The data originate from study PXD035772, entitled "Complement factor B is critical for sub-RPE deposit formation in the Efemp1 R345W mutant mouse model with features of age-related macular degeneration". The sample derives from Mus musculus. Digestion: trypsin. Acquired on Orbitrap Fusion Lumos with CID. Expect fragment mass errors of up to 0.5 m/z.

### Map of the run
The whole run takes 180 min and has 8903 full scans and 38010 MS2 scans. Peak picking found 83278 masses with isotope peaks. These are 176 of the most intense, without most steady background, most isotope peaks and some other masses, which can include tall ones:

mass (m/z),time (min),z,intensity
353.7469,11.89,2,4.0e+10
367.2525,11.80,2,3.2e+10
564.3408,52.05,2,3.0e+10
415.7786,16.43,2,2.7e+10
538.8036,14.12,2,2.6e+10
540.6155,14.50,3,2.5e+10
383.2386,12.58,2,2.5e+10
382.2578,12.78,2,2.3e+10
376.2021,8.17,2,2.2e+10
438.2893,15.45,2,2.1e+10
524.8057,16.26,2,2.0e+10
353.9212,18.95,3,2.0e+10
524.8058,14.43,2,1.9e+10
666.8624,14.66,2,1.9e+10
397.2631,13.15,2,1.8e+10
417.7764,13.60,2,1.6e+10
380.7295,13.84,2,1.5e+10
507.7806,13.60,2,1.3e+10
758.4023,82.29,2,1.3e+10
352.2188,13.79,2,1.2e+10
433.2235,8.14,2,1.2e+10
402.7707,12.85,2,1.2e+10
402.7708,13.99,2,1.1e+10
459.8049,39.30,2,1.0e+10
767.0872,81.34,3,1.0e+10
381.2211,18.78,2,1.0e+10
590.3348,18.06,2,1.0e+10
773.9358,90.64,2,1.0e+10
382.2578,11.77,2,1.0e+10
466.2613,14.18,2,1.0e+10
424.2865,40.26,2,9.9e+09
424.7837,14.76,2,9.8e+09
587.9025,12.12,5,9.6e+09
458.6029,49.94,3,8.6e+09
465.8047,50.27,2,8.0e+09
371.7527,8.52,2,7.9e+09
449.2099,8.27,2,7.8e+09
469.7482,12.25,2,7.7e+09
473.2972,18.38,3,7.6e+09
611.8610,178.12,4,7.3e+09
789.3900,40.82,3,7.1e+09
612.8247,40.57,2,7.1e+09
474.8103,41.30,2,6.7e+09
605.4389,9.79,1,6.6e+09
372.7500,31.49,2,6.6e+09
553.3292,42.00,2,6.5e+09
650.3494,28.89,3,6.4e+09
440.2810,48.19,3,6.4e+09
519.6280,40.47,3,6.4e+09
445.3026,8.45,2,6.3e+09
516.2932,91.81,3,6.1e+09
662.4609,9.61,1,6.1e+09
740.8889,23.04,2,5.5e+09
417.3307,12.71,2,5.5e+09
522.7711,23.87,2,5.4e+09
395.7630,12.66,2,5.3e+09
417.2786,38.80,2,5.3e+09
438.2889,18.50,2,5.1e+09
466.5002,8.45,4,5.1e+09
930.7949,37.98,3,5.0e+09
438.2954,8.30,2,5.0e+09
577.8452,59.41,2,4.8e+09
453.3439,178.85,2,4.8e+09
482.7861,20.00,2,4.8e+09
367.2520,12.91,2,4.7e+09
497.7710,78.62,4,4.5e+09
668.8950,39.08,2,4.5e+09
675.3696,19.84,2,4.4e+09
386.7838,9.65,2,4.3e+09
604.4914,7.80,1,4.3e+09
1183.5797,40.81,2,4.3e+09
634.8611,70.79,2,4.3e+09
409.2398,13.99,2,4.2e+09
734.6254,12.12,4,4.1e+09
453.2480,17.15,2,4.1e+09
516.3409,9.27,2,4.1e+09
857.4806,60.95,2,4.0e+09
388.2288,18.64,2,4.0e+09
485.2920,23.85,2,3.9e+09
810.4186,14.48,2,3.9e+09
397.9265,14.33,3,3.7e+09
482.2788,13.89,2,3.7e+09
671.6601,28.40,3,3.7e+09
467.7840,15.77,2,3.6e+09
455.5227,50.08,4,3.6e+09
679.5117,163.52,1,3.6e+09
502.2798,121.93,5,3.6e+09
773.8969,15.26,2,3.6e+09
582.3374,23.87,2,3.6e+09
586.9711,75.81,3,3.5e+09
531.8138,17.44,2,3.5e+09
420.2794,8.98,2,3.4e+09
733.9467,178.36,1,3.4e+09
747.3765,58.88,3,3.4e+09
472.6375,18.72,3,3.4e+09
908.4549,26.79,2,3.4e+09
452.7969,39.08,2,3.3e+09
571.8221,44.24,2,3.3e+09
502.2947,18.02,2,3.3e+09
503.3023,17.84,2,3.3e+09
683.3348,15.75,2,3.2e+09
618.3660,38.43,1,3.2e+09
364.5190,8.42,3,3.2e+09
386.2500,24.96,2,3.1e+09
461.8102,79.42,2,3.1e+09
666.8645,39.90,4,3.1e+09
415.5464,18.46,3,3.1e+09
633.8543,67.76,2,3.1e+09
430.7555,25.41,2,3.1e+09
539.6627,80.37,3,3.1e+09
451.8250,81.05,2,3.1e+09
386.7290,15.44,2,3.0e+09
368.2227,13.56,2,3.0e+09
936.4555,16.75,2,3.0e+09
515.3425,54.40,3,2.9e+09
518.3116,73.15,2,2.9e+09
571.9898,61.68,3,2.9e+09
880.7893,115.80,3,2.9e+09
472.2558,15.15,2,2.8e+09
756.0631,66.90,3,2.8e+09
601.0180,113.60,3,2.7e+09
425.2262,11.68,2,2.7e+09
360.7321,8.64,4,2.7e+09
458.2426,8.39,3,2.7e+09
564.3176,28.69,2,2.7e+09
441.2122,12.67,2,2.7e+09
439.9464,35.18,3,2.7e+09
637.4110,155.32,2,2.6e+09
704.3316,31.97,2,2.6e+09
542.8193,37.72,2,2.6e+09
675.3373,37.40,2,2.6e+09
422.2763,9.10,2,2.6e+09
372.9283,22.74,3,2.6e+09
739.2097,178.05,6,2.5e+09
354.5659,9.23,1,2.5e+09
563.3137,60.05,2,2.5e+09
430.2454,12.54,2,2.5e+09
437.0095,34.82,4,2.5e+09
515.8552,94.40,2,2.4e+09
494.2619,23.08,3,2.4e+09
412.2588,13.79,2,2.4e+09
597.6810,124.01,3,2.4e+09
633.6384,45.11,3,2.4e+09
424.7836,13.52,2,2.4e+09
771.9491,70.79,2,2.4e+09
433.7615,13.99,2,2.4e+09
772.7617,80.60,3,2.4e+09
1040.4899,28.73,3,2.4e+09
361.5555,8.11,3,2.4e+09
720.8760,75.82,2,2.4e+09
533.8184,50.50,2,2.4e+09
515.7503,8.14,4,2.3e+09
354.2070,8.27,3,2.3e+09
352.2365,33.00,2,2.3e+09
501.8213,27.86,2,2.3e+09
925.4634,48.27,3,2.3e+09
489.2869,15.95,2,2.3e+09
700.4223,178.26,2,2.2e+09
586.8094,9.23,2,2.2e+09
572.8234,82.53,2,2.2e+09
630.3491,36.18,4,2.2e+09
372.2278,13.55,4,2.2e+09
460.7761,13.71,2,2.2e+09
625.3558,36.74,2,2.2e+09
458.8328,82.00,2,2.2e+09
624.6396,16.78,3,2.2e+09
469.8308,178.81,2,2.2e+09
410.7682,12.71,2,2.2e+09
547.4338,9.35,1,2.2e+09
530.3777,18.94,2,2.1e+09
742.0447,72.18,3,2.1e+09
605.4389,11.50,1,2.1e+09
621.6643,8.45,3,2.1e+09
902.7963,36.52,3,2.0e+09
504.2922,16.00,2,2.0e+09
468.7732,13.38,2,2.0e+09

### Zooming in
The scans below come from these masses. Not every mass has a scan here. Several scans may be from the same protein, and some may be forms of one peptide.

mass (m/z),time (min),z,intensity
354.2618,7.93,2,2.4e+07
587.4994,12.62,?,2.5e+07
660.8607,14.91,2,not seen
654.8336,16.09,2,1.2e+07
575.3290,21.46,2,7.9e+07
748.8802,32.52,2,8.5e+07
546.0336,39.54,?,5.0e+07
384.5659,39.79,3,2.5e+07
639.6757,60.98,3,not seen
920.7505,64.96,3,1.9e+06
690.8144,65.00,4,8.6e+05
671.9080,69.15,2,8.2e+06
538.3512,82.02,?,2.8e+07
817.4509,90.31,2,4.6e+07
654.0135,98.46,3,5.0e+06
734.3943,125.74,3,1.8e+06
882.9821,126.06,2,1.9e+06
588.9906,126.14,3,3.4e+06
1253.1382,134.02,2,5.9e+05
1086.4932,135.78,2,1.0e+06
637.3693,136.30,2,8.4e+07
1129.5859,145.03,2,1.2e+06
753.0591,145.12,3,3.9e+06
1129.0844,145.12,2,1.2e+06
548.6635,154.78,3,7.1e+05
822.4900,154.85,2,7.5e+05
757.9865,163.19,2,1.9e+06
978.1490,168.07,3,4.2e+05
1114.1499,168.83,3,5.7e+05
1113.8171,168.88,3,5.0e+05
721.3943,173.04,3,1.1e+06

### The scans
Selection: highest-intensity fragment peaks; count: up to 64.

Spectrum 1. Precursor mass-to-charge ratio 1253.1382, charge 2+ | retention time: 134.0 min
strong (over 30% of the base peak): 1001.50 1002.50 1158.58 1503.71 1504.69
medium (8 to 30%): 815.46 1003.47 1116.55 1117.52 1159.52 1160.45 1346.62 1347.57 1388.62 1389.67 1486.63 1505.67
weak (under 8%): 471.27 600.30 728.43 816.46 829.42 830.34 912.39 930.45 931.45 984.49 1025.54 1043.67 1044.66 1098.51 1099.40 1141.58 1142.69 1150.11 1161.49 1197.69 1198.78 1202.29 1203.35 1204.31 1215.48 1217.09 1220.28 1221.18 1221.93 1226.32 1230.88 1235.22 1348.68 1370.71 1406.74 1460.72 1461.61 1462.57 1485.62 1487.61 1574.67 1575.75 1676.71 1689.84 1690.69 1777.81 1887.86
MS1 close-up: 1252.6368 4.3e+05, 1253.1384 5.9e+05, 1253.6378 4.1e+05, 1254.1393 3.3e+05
Annotation: 471.27 -> b2 | 600.30 -> b3 | 728.43 -> b4 | 815.46 -> y7 | 816.46 -> y7 isotope | 829.42 -> b5 | 830.34 -> b5 isotope | 912.39 -> b6-H2O | 930.45 -> b6 | 984.49 -> y9-NH3 | 1001.50 -> y9 | 1002.50 -> y9 isotope | 1025.54 -> b7-H2O | 1043.67 -> b7 | 1044.66 -> b7 isotope | 1098.51 -> y10-H2O | 1099.40 -> y10-H2O isotope | 1116.55 -> y10 | 1117.52 -> y10 isotope | 1141.58 -> b8-NH3 | 1142.69 -> b8-NH3 isotope | 1158.58 -> b8 | 1159.52 -> b8 isotope | 1346.62 -> y12 | 1370.71 -> b10-H2O | 1388.62 -> b10 | 1389.67 -> b10 isotope | 1461.61 -> y13 | 1485.62 -> b11-H2O | 1486.63 -> b11-NH3 | 1487.61 -> b11-NH3 isotope | 1503.71 -> b11 | 1574.67 -> y14 | 1689.84 -> b13 | 1887.86 -> y17-NH3
Candidate: [TMT6plex]-LQEQTTLDTEDGEGLQQTLR picked at isotope +1, near certain, 98%
Protein: Rootletin (Crocc, Q8CJ40)

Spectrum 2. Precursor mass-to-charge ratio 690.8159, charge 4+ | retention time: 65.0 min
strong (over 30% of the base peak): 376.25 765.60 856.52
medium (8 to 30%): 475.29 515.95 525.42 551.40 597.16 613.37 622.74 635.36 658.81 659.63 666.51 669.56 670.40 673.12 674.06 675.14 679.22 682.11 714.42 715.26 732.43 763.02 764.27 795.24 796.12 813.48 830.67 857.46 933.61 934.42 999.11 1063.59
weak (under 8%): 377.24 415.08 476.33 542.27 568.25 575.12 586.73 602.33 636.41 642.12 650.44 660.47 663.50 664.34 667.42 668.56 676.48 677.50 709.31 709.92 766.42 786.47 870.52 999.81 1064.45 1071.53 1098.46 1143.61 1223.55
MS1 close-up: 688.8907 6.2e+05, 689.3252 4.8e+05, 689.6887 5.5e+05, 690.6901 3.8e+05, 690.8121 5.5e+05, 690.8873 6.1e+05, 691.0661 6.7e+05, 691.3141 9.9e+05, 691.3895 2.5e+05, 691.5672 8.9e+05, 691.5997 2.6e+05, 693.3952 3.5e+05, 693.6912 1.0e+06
Annotation: 376.25 -> y1 | 377.24 -> y1 isotope | 475.29 -> y2 | 476.33 -> y2 isotope | 525.42 -> y7++ | 602.33 -> b4 | 635.36 -> y3 | 636.41 -> y3 isotope | 709.31 -> y10++ | 764.27 -> y4 | 795.24 -> y13++ | 830.67 -> y14++ | 856.52 -> b17++ | 933.61 -> b19++ | 999.11 -> b20++ | 1063.59 -> b21++ | 1143.61 -> b22++
Candidate: [TMT6plex]-GEGEPC[Carbamidomethyl]GGGAAGGGHC[Carbamidomethyl]APGMEC[Carbamidomethyl]VK[TMT6plex], near certain, 99%
Protein: Insulin-like growth factor-binding protein 7 (Igfbp7, Q3UFA6)

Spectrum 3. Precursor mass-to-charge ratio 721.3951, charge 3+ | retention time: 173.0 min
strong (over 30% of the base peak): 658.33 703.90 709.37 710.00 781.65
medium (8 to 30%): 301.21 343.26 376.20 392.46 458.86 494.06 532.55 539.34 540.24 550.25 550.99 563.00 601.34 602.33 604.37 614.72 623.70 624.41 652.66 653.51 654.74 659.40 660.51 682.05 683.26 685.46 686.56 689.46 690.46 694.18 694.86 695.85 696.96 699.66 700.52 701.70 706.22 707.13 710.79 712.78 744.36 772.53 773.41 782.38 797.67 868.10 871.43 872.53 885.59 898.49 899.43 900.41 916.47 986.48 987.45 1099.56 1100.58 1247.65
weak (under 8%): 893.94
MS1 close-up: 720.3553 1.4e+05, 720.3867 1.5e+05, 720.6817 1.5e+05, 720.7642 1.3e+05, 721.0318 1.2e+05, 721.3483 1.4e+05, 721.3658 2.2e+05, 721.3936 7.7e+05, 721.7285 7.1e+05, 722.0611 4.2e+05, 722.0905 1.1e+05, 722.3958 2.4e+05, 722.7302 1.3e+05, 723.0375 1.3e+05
Annotation: 301.21 -> y3++ | 343.26 -> b1 | 376.20 -> y1 | 458.86 -> y7++ | 532.55 -> y8++ | 539.34 -> b3 | 540.24 -> b3 isotope | 550.25 -> b9++ | 601.34 -> y3 | 602.33 -> y3 isotope | 623.70 -> b10++ | 658.33 -> y4 | 682.05 -> y11++ | 781.65 -> b14++ | 871.43 -> b7 | 893.94 -> b16++ | 898.49 -> y7-H2O | 899.43 -> y7-NH3 | 916.47 -> y7 | 986.48 -> b8 | 987.45 -> b8 isotope | 1099.56 -> b9
Candidate: [TMT6plex]-LPVGGFADLM[Oxidation]GSNGPQK[TMT6plex], near certain, 99%
Protein: E3 ubiquitin-protein ligase Itchy (Itch, Q8C863)

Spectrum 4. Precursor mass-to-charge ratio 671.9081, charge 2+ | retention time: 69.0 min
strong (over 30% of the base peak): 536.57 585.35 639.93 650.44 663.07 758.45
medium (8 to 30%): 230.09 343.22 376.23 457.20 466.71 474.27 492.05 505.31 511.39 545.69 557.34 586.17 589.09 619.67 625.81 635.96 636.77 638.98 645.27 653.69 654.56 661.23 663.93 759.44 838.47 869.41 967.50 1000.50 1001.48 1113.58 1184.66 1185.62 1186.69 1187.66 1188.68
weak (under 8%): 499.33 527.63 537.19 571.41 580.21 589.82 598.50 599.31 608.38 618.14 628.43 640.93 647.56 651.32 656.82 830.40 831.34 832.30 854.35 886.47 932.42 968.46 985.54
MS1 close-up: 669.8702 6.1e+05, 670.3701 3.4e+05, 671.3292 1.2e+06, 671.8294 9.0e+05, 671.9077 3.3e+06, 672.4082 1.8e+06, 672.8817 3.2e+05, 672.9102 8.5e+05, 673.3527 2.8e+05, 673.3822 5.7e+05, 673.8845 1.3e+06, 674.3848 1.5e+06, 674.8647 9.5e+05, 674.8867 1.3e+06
Annotation: 343.22 -> b1 | 376.23 -> y1 | 457.20 -> b2 | 505.31 -> y2 | 557.34 -> a3 | 585.35 -> b3 | 586.17 -> b3 isotope | 661.23 -> y4 | 663.07 -> precursor-H2O++ | 758.45 -> y5 | 759.44 -> y5 isotope | 838.47 -> b6 | 869.41 -> y6-NH3 | 886.47 -> y6 | 967.50 -> b7 | 968.46 -> b7 isotope | 1000.50 -> y7 | 1001.48 -> y7 isotope
Candidate: [TMT6plex]-LNQPGVEK[TMT6plex], near certain, 98%
Protein: Cordon-bleu protein-like 1 (Cobll1, Q3UMF0)

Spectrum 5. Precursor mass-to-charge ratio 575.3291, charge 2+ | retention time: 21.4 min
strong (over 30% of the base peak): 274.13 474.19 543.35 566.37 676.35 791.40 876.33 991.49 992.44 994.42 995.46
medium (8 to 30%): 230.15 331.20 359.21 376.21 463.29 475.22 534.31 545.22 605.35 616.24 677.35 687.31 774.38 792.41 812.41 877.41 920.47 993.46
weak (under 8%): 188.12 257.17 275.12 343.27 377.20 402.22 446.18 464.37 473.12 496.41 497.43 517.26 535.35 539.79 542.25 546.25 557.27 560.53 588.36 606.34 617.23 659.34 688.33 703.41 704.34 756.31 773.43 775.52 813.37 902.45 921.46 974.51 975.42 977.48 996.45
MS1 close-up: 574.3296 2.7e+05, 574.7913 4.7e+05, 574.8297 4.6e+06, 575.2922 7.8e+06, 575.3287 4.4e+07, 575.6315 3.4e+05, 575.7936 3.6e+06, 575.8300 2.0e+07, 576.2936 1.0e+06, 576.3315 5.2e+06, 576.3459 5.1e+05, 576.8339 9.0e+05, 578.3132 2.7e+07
Annotation: 331.20 -> a1 | 359.21 -> b1 | 376.21 -> y1 | 377.20 -> y1 isotope | 463.29 -> y2 | 464.37 -> y2 isotope | 474.19 -> b2 | 475.22 -> b2 isotope | 534.31 -> y3 | 535.35 -> y3 isotope | 545.22 -> b3 | 546.25 -> b3 isotope | 566.37 -> precursor-H2O++ | 605.35 -> y4 | 606.34 -> y4 isotope | 616.24 -> b4 | 617.23 -> b4 isotope | 676.35 -> y5 | 677.35 -> y5 isotope | 687.31 -> b5 | 688.33 -> b5 isotope | 756.31 -> b6-H2O | 773.43 -> y6-H2O | 774.38 -> b6 | 775.52 -> b6 isotope | 791.40 -> y6 | 792.41 -> y6 isotope
Candidate: [TMT6plex]-EDAAASK[TMT6plex], near certain, 99%
Protein: Kinectin (Ktn1, Q61595)

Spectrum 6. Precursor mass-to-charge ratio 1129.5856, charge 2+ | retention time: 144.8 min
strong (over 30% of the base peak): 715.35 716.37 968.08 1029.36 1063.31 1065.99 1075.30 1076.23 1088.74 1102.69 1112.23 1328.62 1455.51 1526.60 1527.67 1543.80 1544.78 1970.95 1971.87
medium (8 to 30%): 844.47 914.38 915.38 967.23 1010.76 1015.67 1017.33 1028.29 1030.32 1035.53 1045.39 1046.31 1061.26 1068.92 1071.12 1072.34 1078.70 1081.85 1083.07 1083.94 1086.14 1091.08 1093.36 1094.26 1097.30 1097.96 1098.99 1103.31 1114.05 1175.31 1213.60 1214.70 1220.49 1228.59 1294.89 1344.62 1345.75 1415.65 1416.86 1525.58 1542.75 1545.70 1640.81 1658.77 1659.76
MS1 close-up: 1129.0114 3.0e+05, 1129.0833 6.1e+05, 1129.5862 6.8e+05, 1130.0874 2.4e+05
Annotation: 715.35 -> b4 | 716.37 -> b4 isotope | 914.38 -> b6 | 1029.36 -> b7 | 1030.32 -> b7 isotope | 1045.39 -> y9 | 1213.60 -> b9 | 1344.62 -> y12 | 1345.75 -> y12 isotope | 1415.65 -> y13 | 1455.51 -> b11 | 1526.60 -> b12 | 1543.80 -> y14 | 1640.81 -> y15-H2O | 1658.77 -> y15 | 1659.76 -> y15 isotope | 1970.95 -> b16
Candidate: [TMT6plex]-EQLDQAN[Deamidated]LANQALSEDIR, long shot, 25%
Protein: Rootletin (Crocc, Q8CJ40), if the peptide is right

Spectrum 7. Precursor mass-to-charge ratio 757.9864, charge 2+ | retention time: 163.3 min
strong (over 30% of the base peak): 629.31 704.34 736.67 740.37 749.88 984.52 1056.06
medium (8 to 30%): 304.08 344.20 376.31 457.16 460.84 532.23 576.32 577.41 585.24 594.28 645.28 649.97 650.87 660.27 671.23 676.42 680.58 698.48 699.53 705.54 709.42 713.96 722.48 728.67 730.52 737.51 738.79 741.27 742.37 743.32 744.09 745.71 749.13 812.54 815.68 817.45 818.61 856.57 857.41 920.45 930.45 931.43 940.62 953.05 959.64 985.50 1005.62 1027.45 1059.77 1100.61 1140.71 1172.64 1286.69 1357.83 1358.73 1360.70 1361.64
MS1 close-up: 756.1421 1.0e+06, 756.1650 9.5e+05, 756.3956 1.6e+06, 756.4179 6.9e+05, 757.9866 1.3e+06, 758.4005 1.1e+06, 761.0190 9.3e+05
Annotation: 344.20 -> b1 | 376.31 -> y1 | 457.16 -> b2 | 576.32 -> y3 | 585.24 -> b3 | 698.48 -> b4 | 704.34 -> y4 | 749.13 -> precursor-H2O++ | 749.88 -> precursor-NH3++ | 817.45 -> y5 | 930.45 -> y6
Candidate: [TMT6plex]-NLQLIQSIK[TMT6plex], very likely, 90%
Protein: E3 ubiquitin-protein ligase ZNF598 (Znf598, Q80YR4)

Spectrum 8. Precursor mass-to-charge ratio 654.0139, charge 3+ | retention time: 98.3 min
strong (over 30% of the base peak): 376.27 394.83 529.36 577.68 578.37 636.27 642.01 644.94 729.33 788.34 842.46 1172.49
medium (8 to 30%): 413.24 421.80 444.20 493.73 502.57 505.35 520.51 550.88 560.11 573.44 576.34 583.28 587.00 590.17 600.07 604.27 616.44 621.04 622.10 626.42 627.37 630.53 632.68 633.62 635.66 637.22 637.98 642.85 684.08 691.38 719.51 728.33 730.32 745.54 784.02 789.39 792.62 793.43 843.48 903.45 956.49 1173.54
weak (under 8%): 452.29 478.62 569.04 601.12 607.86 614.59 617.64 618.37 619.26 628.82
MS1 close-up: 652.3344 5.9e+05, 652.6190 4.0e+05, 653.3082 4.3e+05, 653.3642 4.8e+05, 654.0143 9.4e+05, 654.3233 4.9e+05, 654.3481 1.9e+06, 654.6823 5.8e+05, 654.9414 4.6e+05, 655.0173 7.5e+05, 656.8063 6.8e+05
Annotation: 376.27 -> y1 | 394.83 -> y5++ | 452.29 -> y6++ | 478.62 -> b7++ | 505.35 -> y2 | 520.51 -> b8-H2O++ | 529.36 -> b8++ | 550.88 -> y8-H2O++ | 576.34 -> y3 | 587.00 -> b9++ | 616.44 -> y9++ | 626.42 -> b10-H2O++ | 635.66 -> b10++ | 691.38 -> y4 | 719.51 -> b12-H2O++ | 728.33 -> b12++ | 729.33 -> b5 | 730.32 -> b5 isotope | 784.02 -> b13-H2O++ | 788.34 -> y5 | 789.39 -> y5 isotope | 842.46 -> b6 | 843.48 -> b6 isotope | 903.45 -> y6 | 956.49 -> b7 | 1172.49 -> b9 | 1173.54 -> b9 isotope
Candidate: [TMT6plex]-ESPSVLNTDPDAEK[TMT6plex], near certain, 99%
Protein: Potassium/sodium hyperpolarization-activated cyclic nucleotide-gated channel 1 (Hcn1, O88704)

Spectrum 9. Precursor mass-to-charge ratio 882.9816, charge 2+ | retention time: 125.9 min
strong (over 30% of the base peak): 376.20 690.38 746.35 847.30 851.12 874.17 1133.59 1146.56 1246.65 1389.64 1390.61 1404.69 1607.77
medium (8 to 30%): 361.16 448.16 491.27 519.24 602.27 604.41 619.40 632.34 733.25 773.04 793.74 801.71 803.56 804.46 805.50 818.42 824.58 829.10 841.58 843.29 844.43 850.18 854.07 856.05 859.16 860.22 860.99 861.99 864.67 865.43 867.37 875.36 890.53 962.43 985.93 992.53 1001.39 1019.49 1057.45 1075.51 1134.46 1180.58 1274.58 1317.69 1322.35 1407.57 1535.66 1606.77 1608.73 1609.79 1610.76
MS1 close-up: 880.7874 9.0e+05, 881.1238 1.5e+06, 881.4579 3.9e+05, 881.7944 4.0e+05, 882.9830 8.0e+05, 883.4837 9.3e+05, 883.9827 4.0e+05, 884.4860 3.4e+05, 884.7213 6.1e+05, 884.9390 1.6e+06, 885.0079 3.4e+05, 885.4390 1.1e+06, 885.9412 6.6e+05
Annotation: 361.16 -> b1 | 376.20 -> y1 | 448.16 -> b2 | 491.27 -> y2 or a3 | 519.24 -> b3 | 602.27 -> y3-NH3 | 604.41 -> a4 | 619.40 -> y3 | 632.34 -> b4 | 690.38 -> y4 | 746.35 -> b5 | 803.56 -> y5 | 874.17 -> precursor-H2O++ | 890.53 -> y6 | 962.43 -> b7 | 1019.49 -> y7 | 1057.45 -> b8-H2O | 1075.51 -> b8 | 1133.59 -> y8 | 1134.46 -> y8 isotope | 1146.56 -> b9 | 1246.65 -> y9 | 1274.58 -> b10 | 1317.69 -> y10 | 1389.64 -> b11 | 1390.61 -> b11 isotope | 1404.69 -> y11
Candidate: [TMT6plex]-MSALNESLAQDK[TMT6plex], near certain, 99%
Protein: Rootletin (Crocc, Q8CJ40)

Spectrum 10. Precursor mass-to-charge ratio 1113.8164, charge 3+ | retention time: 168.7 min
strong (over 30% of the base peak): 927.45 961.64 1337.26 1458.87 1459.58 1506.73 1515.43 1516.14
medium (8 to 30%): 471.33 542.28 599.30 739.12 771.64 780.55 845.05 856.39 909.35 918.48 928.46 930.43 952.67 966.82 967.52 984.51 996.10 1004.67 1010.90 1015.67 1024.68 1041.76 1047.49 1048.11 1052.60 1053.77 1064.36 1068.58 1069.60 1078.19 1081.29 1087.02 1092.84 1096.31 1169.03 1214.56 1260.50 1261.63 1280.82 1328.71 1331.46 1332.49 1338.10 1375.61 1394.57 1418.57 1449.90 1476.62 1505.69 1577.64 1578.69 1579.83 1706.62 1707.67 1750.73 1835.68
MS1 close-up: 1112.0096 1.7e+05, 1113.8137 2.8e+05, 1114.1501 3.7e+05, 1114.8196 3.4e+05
Annotation: 471.33 -> b2 | 542.28 -> b3 | 599.30 -> b4 | 845.05 -> b14-H2O++ | 856.39 -> b6 | 927.45 -> b7 | 928.46 -> b7 isotope | 952.67 -> b16-H2O++ | 961.64 -> b16++ | 967.52 -> b8-NH3 | 984.51 -> b8 | 996.10 -> b17-H2O++ | 1024.68 -> b18-H2O++ or y8 | 1260.50 -> b10 | 1261.63 -> b10 isotope | 1280.82 -> b22++ | 1331.46 -> y11 | 1332.49 -> y11 isotope | 1337.26 -> b23++ | 1375.61 -> b11 | 1394.57 -> b24++ | 1418.57 -> y12 | 1458.87 -> b25++ | 1459.58 -> b12-NH3 | 1476.62 -> b12 | 1505.69 -> y13 | 1515.43 -> b26++ | 1577.64 -> b13 | 1578.69 -> b13 isotope | 1706.62 -> b14 | 1707.67 -> b14 isotope
Candidate: [TMT6plex]-LQAGPC[Carbamidomethyl]AGM[Oxidation]EDTTEQSSGYSEDLNEIEY, near certain, 99%
Protein: MAM domain-containing protein 2 (Mamdc2, Q8CG85)

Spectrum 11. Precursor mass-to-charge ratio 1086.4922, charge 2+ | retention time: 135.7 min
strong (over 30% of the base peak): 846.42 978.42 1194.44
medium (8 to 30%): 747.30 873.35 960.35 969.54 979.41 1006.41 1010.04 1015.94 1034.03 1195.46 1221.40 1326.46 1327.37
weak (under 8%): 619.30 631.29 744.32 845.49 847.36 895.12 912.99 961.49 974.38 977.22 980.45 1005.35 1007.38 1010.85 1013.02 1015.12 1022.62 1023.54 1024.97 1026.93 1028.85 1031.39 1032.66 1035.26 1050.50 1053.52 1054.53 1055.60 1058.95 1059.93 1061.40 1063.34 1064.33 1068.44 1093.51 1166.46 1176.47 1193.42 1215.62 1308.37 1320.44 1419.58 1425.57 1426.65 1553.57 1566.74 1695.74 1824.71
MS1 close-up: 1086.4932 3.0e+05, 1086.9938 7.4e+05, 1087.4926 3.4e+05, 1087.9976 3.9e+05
Annotation: 619.30 -> b4 | 747.30 -> b5 | 846.42 -> b6 | 847.36 -> b6 isotope | 960.35 -> y8-H2O | 961.49 -> y8-H2O isotope | 978.42 -> y8 | 979.41 -> y8 isotope | 1006.41 -> b7 | 1007.38 -> b7 isotope | 1061.40 -> y9-H2O | 1093.51 -> b8 | 1176.47 -> b9-H2O | 1194.44 -> b9 | 1195.46 -> b9 isotope | 1326.46 -> y11 | 1327.37 -> y11 isotope | 1419.58 -> b11 | 1425.57 -> y12 | 1426.65 -> y12 isotope | 1553.57 -> y13 | 1566.74 -> b12 | 1695.74 -> b13 | 1824.71 -> b14
Candidate: [TMT6plex]-GTC[Carbamidomethyl]AQVC[Carbamidomethyl]STPQFEELES, near certain, 99%
Protein: Kinectin (Ktn1, Q61595)

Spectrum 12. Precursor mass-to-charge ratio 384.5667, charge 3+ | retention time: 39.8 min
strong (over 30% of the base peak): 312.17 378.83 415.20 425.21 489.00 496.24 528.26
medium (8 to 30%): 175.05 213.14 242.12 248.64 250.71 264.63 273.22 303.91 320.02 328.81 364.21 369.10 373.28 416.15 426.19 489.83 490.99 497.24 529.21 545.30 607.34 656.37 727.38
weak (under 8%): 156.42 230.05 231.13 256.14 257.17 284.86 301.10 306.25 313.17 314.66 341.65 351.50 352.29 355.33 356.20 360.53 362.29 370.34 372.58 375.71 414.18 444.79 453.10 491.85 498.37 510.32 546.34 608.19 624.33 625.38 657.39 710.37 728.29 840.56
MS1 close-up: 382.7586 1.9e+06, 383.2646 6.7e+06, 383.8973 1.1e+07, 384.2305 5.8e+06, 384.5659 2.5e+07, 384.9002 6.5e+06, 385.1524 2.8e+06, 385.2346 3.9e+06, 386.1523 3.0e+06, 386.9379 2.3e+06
Annotation: 175.05 -> y1 | 213.14 -> y3++ | 248.64 -> y4++ | 264.63 -> b3++ | 273.22 -> a1 | 312.17 -> y2 | 328.81 -> b4++ | 364.21 -> b5++ | 369.10 -> y6++ | 378.83 -> precursor-H2O+++ | 415.20 -> b2 | 416.15 -> b2 isotope | 425.21 -> y3 | 489.00 -> b7++ | 496.24 -> y4 | 497.24 -> y4 isotope | 510.32 -> b3-H2O | 528.26 -> b3 | 529.21 -> b3 isotope | 624.33 -> y5 | 625.38 -> y5 isotope | 656.37 -> b4 | 657.39 -> b4 isotope | 710.37 -> b5-NH3 | 727.38 -> b5 | 728.29 -> b5 isotope | 840.56 -> b6
Candidate: [TMT6plex]-ANLQALHR, near certain, 99%
Protein: Receptor for retinol uptake STRA6 (Stra6, O70491)

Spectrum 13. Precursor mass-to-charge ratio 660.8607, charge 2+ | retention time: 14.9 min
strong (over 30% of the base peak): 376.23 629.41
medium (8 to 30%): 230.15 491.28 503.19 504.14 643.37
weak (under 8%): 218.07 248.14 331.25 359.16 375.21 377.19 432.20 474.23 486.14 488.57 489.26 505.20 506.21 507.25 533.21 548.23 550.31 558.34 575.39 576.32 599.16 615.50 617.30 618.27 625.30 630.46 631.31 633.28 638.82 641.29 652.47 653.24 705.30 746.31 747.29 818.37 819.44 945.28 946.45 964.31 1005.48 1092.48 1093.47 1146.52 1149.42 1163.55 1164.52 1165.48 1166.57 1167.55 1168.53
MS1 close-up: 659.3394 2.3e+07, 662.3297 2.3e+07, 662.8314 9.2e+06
Annotation: 359.16 -> y1-NH3 | 376.23 -> y1 | 377.19 -> y1 isotope | 503.19 -> b3 | 575.39 -> y3 | 617.30 -> b4 | 618.27 -> b4 isotope | 818.37 -> y5 | 945.28 -> b7
Candidate: [TMT6plex]-SGENEAQK[TMT6plex], near certain, 99%
Protein: SH3 domain-binding glutamic acid-rich protein (Sh3bgr, Q9WUZ7)

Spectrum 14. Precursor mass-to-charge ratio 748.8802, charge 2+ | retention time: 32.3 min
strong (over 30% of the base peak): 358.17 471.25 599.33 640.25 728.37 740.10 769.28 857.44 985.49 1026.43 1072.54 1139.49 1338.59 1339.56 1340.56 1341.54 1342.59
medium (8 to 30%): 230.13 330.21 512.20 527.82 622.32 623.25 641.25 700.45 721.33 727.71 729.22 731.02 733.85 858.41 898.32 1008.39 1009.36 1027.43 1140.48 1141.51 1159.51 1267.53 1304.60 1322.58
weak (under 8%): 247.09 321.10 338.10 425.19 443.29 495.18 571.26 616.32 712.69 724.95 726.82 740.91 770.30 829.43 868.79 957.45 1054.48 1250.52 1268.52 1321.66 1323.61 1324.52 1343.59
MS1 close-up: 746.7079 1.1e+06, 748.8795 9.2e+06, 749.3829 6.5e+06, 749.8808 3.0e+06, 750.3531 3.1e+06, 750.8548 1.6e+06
Annotation: 321.10 -> y2-NH3 | 330.21 -> a1 | 338.10 -> y2 | 358.17 -> b1 | 425.19 -> y3 | 443.29 -> a2 | 471.25 -> b2 | 495.18 -> y4-NH3 | 512.20 -> y4 | 571.26 -> a3 | 599.33 -> b3 | 622.32 -> y5-H2O | 640.25 -> y5 | 641.25 -> y5 isotope | 700.45 -> a4 | 728.37 -> b4 | 729.22 -> b4 isotope | 740.10 -> precursor-H2O++ | 769.28 -> y6 | 770.30 -> y6 isotope | 829.43 -> a5 | 857.44 -> b5 | 858.41 -> b5 isotope | 898.32 -> y7 | 957.45 -> a6 | 985.49 -> b6 | 1008.39 -> y8-H2O | 1026.43 -> y8 | 1027.43 -> y8 isotope | 1054.48 -> b7-H2O | 1072.54 -> b7 | 1139.49 -> y9 | 1140.48 -> y9 isotope | 1141.51 -> b8-H2O | 1159.51 -> b8 | 1304.60 -> b9-H2O | 1322.58 -> b9 | 1323.61 -> b9 isotope
Candidate: [TMT6plex]-QLQEEQSSYR, near certain, 99%
Protein: Rootletin (Crocc, Q8CJ40)

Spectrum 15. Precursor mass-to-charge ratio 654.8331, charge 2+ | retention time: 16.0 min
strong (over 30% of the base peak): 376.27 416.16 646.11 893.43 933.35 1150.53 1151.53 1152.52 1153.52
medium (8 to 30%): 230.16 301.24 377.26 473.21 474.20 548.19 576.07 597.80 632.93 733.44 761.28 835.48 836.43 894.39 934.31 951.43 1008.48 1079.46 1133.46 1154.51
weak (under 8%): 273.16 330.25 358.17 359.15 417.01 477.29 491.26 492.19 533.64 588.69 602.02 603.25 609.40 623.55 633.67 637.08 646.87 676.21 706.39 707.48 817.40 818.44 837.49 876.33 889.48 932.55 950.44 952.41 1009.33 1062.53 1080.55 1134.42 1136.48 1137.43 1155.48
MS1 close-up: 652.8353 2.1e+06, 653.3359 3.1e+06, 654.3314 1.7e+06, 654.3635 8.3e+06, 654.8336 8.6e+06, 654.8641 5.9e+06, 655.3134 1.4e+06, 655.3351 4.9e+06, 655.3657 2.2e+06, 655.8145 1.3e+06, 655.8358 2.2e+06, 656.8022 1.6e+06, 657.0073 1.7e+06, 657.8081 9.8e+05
Annotation: 273.16 -> a1 | 301.24 -> b1 | 376.27 -> y1 | 377.26 -> y1 isotope | 416.16 -> b2 | 417.01 -> b2 isotope | 473.21 -> y2-H2O | 474.20 -> y2-NH3 | 491.26 -> y2 | 548.19 -> y3 or a3 | 576.07 -> b3 | 646.11 -> precursor-H2O++ | 676.21 -> y4 | 733.44 -> y5 | 761.28 -> b5 | 818.44 -> b6 | 876.33 -> y6-NH3 | 893.43 -> y6 | 894.39 -> y6 isotope | 933.35 -> b7 | 934.31 -> b7 isotope | 1008.48 -> y7 | 1009.33 -> y7 isotope
Candidate: [TMT6plex]-ADC[Carbamidomethyl]GQGDK[TMT6plex], near certain, 99%
Protein: tRNA (guanine(6)-N(2))-methyltransferase THUMP3 (Thumpd3, P97770)

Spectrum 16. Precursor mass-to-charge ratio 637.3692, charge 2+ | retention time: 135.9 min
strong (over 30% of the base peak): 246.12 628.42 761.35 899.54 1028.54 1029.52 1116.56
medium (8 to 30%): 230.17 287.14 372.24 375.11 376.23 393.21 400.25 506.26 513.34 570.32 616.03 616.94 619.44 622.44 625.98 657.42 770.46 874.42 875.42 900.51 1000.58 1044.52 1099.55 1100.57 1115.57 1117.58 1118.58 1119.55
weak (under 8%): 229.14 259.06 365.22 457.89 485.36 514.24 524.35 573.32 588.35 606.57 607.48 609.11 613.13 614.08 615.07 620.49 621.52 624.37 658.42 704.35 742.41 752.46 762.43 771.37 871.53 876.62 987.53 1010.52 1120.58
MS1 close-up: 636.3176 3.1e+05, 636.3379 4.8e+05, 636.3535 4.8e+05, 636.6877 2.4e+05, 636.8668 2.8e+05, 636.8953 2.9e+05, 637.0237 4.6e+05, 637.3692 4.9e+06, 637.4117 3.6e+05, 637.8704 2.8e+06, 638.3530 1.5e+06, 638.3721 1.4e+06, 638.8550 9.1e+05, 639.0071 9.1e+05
Annotation: 229.14 -> y2-NH3 | 246.12 -> y2 | 287.14 -> b1 | 372.24 -> a2 | 375.11 -> y3 | 376.23 -> y3 isotope | 400.25 -> b2 | 485.36 -> a3 | 513.34 -> b3 | 514.24 -> b3 isotope | 570.32 -> b4 | 628.42 -> precursor-H2O++ | 657.42 -> b5 | 658.42 -> b5 isotope | 704.35 -> y6 | 752.46 -> b6-H2O | 761.35 -> y7 | 762.43 -> y7 isotope | 770.46 -> b6 | 771.37 -> b6 isotope | 871.53 -> a7 | 874.42 -> y8 | 875.42 -> y8 isotope | 899.54 -> b7 | 900.51 -> b7 isotope | 987.53 -> y9 | 1000.58 -> a8 | 1010.52 -> b8-H2O | 1028.54 -> b8 | 1029.52 -> b8 isotope | 1099.55 -> b9 | 1100.57 -> b9 isotope
Candidate: [TMT6plex]-GLLGSLEEAR, near certain, 99%
Protein: Rootletin (Crocc, Q8CJ40)

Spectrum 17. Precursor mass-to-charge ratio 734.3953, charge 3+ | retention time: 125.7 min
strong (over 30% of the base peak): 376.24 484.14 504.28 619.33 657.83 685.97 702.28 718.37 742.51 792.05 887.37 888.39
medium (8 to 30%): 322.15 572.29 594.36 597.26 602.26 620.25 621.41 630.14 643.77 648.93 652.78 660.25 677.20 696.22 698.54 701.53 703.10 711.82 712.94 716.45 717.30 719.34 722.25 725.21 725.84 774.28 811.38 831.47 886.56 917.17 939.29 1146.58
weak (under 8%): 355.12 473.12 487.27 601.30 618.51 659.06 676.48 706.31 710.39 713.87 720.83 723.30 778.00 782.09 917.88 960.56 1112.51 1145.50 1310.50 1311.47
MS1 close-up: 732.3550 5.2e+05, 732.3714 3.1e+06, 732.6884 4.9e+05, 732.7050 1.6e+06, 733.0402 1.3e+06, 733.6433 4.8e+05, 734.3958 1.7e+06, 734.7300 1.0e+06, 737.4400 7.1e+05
Annotation: 376.24 -> y1 | 487.27 -> y2-NH3 | 504.28 -> y2 | 572.29 -> b4 | 601.30 -> y3-H2O | 602.26 -> y3-NH3 | 619.33 -> y3 | 620.25 -> y3 isotope | 621.41 -> b10++ | 648.93 -> y9-H2O++ | 657.83 -> y9++ | 685.97 -> b11++ | 718.37 -> y4 | 719.34 -> y4 isotope | 742.51 -> b12++ | 774.28 -> b6 | 792.05 -> b13++ | 831.47 -> y5 | 887.37 -> b7 | 888.39 -> b7 isotope | 960.56 -> y6 | 1112.51 -> b9
Candidate: [TMT6plex]-SPSASDLPQEELVDQK[TMT6plex], near certain, 99%
Protein: Complement factor I (Cfi, Q61129)

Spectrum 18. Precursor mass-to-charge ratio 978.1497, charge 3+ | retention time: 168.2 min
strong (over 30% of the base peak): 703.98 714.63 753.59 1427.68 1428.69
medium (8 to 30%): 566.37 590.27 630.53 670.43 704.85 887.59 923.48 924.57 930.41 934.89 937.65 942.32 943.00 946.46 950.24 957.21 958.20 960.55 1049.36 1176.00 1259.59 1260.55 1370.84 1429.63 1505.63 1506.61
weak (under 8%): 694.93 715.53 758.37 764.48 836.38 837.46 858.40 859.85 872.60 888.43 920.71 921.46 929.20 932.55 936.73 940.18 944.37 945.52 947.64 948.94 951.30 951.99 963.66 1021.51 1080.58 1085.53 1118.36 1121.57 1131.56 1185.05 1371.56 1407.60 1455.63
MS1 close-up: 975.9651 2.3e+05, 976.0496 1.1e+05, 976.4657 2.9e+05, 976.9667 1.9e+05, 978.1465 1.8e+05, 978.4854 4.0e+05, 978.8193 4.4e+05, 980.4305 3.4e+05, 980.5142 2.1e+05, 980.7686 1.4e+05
Annotation: 566.37 -> b9++ | 590.27 -> b4 | 630.53 -> y12++ or b10++ | 703.98 -> b11++ | 714.63 -> y14++ | 753.59 -> b12++ | 758.37 -> b6 | 836.38 -> y8 | 942.32 -> b16++ | 1049.36 -> y10 or b18++ | 1131.56 -> b9 | 1259.59 -> y12 | 1370.84 -> b25-H2O++ | 1427.68 -> y14 | 1428.69 -> y14 isotope | 1505.63 -> b12 | 1506.61 -> b12 isotope
Candidate: [TMT6plex]-SDASPAEDEQFVPAPLNVAETSSSVR, very likely, 90%
Protein: Kinectin (Ktn1, Q61595)

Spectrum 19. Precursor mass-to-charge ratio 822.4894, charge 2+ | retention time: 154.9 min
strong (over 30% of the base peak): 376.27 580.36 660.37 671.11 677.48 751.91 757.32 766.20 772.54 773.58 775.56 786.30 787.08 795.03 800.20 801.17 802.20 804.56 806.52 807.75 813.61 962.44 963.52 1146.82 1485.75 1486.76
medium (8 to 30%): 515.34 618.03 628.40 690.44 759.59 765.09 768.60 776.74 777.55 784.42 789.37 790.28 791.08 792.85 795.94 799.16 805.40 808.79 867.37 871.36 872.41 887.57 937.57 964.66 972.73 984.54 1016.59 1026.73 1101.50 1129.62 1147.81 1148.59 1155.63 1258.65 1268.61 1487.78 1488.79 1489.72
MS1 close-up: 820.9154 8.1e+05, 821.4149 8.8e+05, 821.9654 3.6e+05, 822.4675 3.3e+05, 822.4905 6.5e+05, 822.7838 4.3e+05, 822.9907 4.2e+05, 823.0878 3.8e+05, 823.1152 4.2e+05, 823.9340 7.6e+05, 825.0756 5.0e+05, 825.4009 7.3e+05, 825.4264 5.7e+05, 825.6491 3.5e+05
Annotation: 376.27 -> y1 | 515.34 -> b3 | 628.40 -> b4 | 660.37 -> y4 | 757.32 -> b5 | 813.61 -> precursor-H2O++ | 871.36 -> b6 | 887.57 -> y6 | 984.54 -> b7 | 1016.59 -> y7 | 1129.62 -> y8 | 1155.63 -> b9 | 1258.65 -> y9 | 1268.61 -> b10
Candidate: [TMT6plex]-GVEIENLGNLK[TMT6plex], near certain, 99%
Protein: Nuclear receptor coactivator 4 (Ncoa4, Q5U4H9)

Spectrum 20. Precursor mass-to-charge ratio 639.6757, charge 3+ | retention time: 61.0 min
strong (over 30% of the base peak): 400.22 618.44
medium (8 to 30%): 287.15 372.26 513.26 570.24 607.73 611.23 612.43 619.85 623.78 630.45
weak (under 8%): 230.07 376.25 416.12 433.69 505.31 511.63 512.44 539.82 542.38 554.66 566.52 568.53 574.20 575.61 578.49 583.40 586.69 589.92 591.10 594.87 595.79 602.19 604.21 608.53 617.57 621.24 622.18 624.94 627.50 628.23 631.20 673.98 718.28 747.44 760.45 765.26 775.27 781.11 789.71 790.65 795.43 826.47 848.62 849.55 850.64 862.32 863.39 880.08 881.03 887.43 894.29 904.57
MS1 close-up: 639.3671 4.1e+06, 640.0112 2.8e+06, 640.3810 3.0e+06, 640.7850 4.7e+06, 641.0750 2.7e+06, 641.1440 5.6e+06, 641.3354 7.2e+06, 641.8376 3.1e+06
Annotation: 376.25 -> y1 | 505.31 -> y2 | 618.44 -> y3
Candidate: [TMT6plex]-EREHLEM[Oxidation]ELEK[TMT6plex], very likely, 90%
Protein: Kinectin (Ktn1, Q61595)

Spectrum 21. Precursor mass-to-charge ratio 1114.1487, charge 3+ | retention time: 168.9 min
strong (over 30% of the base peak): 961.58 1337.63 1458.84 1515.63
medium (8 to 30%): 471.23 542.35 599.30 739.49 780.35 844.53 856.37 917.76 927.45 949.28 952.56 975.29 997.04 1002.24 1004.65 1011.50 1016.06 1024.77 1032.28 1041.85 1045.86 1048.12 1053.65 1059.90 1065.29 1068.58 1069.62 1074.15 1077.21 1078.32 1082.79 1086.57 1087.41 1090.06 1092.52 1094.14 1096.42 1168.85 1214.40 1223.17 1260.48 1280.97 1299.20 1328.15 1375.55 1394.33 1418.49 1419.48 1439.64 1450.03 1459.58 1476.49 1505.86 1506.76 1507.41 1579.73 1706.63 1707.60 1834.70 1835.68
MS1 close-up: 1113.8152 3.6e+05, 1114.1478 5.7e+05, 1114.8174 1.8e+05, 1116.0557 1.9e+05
Annotation: 471.23 -> b2 | 542.35 -> b3 | 599.30 -> b4 | 780.35 -> y6 | 856.37 -> b6 | 917.76 -> b15++ | 927.45 -> b7 | 952.56 -> b16-H2O++ | 961.58 -> b16++ | 1223.17 -> b21++ | 1260.48 -> b10 | 1280.97 -> b22++ | 1328.15 -> b23-H2O++ | 1375.55 -> b11 | 1394.33 -> b24++ | 1418.49 -> y12 | 1419.48 -> y12 isotope | 1458.84 -> b25++ | 1459.58 -> b12-NH3 | 1476.49 -> b12 | 1515.63 -> b26++ | 1579.73 -> b27++ | 1706.63 -> b14 | 1707.60 -> b14 isotope | 1834.70 -> b15 | 1835.68 -> b15 isotope
Candidate: [TMT6plex]-LQAGPC[Carbamidomethyl]AGM[Oxidation]EDTTEQSSGYSEDLNEIEY picked at isotope +1, very likely, 85%
Protein: MAM domain-containing protein 2 (Mamdc2, Q8CG85)

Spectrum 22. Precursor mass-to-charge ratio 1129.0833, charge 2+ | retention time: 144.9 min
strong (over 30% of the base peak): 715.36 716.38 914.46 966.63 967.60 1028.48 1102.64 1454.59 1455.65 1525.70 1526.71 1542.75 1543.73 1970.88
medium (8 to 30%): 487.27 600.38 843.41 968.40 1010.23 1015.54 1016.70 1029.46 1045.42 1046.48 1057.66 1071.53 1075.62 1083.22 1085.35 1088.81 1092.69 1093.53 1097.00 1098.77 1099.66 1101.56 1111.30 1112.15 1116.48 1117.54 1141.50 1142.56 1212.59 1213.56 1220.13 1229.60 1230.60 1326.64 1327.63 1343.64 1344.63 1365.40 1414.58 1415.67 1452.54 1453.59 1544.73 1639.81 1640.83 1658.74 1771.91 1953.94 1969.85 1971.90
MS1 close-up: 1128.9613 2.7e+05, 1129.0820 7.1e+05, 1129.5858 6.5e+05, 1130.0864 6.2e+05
Annotation: 487.27 -> b2 | 600.38 -> b3 | 715.36 -> b4 | 716.38 -> b4 isotope | 843.41 -> b5 | 914.46 -> b6 | 1028.48 -> b7 | 1029.46 -> b7 isotope | 1045.42 -> y9 | 1116.48 -> y10 | 1141.50 -> b8 | 1212.59 -> b9 | 1229.60 -> y11 | 1326.64 -> b10 | 1327.63 -> b10 isotope | 1343.64 -> y12 | 1414.58 -> y13 | 1415.67 -> y13 isotope | 1454.59 -> b11 | 1455.65 -> b11 isotope | 1525.70 -> b12 | 1542.75 -> y14 | 1639.81 -> y15-H2O | 1640.83 -> y15-H2O isotope | 1969.85 -> b16
Candidate: [TMT6plex]-EQLDQANLANQALSEDIR, near certain, 99%
Protein: Rootletin (Crocc, Q8CJ40)

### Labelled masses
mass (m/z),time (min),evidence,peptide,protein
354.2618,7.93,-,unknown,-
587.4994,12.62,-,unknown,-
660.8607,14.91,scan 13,[TMT6plex]-SGENEAQK[TMT6plex],Sh3bgr
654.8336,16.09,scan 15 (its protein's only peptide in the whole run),[TMT6plex]-ADC[Carbamidomethyl]GQGDK[TMT6plex],Thumpd3 (rests on one peptide)
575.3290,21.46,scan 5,[TMT6plex]-EDAAASK[TMT6plex],Ktn1
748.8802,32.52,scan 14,[TMT6plex]-QLQEEQSSYR,Crocc
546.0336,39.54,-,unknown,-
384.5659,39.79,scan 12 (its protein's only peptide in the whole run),[TMT6plex]-ANLQALHR,Stra6 (rests on one peptide)
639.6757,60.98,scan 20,[TMT6plex]-EREHLEM[Oxidation]ELEK[TMT6plex],Ktn1
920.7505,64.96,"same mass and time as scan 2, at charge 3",[TMT6plex]-GEGEPC[Carbamidomethyl]GGGAAGGGHC[Carbamidomethyl]APGMEC[Carbamidomethyl]VK[TMT6plex],Igfbp7
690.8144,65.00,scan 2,[TMT6plex]-GEGEPC[Carbamidomethyl]GGGAAGGGHC[Carbamidomethyl]APGMEC[Carbamidomethyl]VK[TMT6plex],Igfbp7
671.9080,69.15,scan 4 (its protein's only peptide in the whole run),[TMT6plex]-LNQPGVEK[TMT6plex],Cobll1 (rests on one peptide)
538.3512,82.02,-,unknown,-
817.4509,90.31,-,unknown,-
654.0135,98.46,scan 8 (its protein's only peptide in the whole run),[TMT6plex]-ESPSVLNTDPDAEK[TMT6plex],Hcn1 (rests on one peptide)
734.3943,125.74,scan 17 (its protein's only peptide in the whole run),[TMT6plex]-SPSASDLPQEELVDQK[TMT6plex],Cfi (rests on one peptide)
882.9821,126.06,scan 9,[TMT6plex]-MSALNESLAQDK[TMT6plex],Crocc
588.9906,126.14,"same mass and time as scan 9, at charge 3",[TMT6plex]-MSALNESLAQDK[TMT6plex],Crocc
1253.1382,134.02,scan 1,[TMT6plex]-LQEQTTLDTEDGEGLQQTLR picked at isotope +1,Crocc
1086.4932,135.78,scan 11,[TMT6plex]-GTC[Carbamidomethyl]AQVC[Carbamidomethyl]STPQFEELES,Ktn1
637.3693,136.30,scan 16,[TMT6plex]-GLLGSLEEAR,Crocc
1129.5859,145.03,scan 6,[TMT6plex]-EQLDQAN[Deamidated]LANQALSEDIR (only a guess),"Crocc, if the peptide is right"
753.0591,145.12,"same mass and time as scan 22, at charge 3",[TMT6plex]-EQLDQANLANQALSEDIR,Crocc
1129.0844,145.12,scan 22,[TMT6plex]-EQLDQANLANQALSEDIR,Crocc
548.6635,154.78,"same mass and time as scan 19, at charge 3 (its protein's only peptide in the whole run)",[TMT6plex]-GVEIENLGNLK[TMT6plex],Ncoa4 (rests on one peptide)
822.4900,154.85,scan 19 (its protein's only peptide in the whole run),[TMT6plex]-GVEIENLGNLK[TMT6plex],Ncoa4 (rests on one peptide)
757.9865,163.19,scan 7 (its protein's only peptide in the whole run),[TMT6plex]-NLQLIQSIK[TMT6plex],Znf598 (rests on one peptide)
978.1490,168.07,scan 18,[TMT6plex]-SDASPAEDEQFVPAPLNVAETSSSVR,Ktn1
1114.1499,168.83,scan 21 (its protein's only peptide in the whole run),[TMT6plex]-LQAGPC[Carbamidomethyl]AGM[Oxidation]EDTTEQSSGYSEDLNEIEY picked at isotope +1,Mamdc2 (rests on one peptide)
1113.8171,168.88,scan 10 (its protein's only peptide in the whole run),[TMT6plex]-LQAGPC[Carbamidomethyl]AGM[Oxidation]EDTTEQSSGYSEDLNEIEY,Mamdc2 (rests on one peptide)
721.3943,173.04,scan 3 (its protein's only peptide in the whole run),[TMT6plex]-LPVGGFADLM[Oxidation]GSNGPQK[TMT6plex],Itch (rests on one peptide)

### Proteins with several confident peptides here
- Scans 1, 9, 14, 16 and 22: 5 peptides of Rootletin (Crocc, Q8CJ40). These scans cover residues 149-158, 243-260, 437-456, 742-753 and 1366-1375 of its 2009 residues. Scan 6 may belong here too.
- Scans 5, 11, 18 and 20: 4 peptides of Kinectin (Ktn1, Q61595). These scans cover residues 87-112, 349-355, 897-913 and 1181-1191 of its 1327 residues.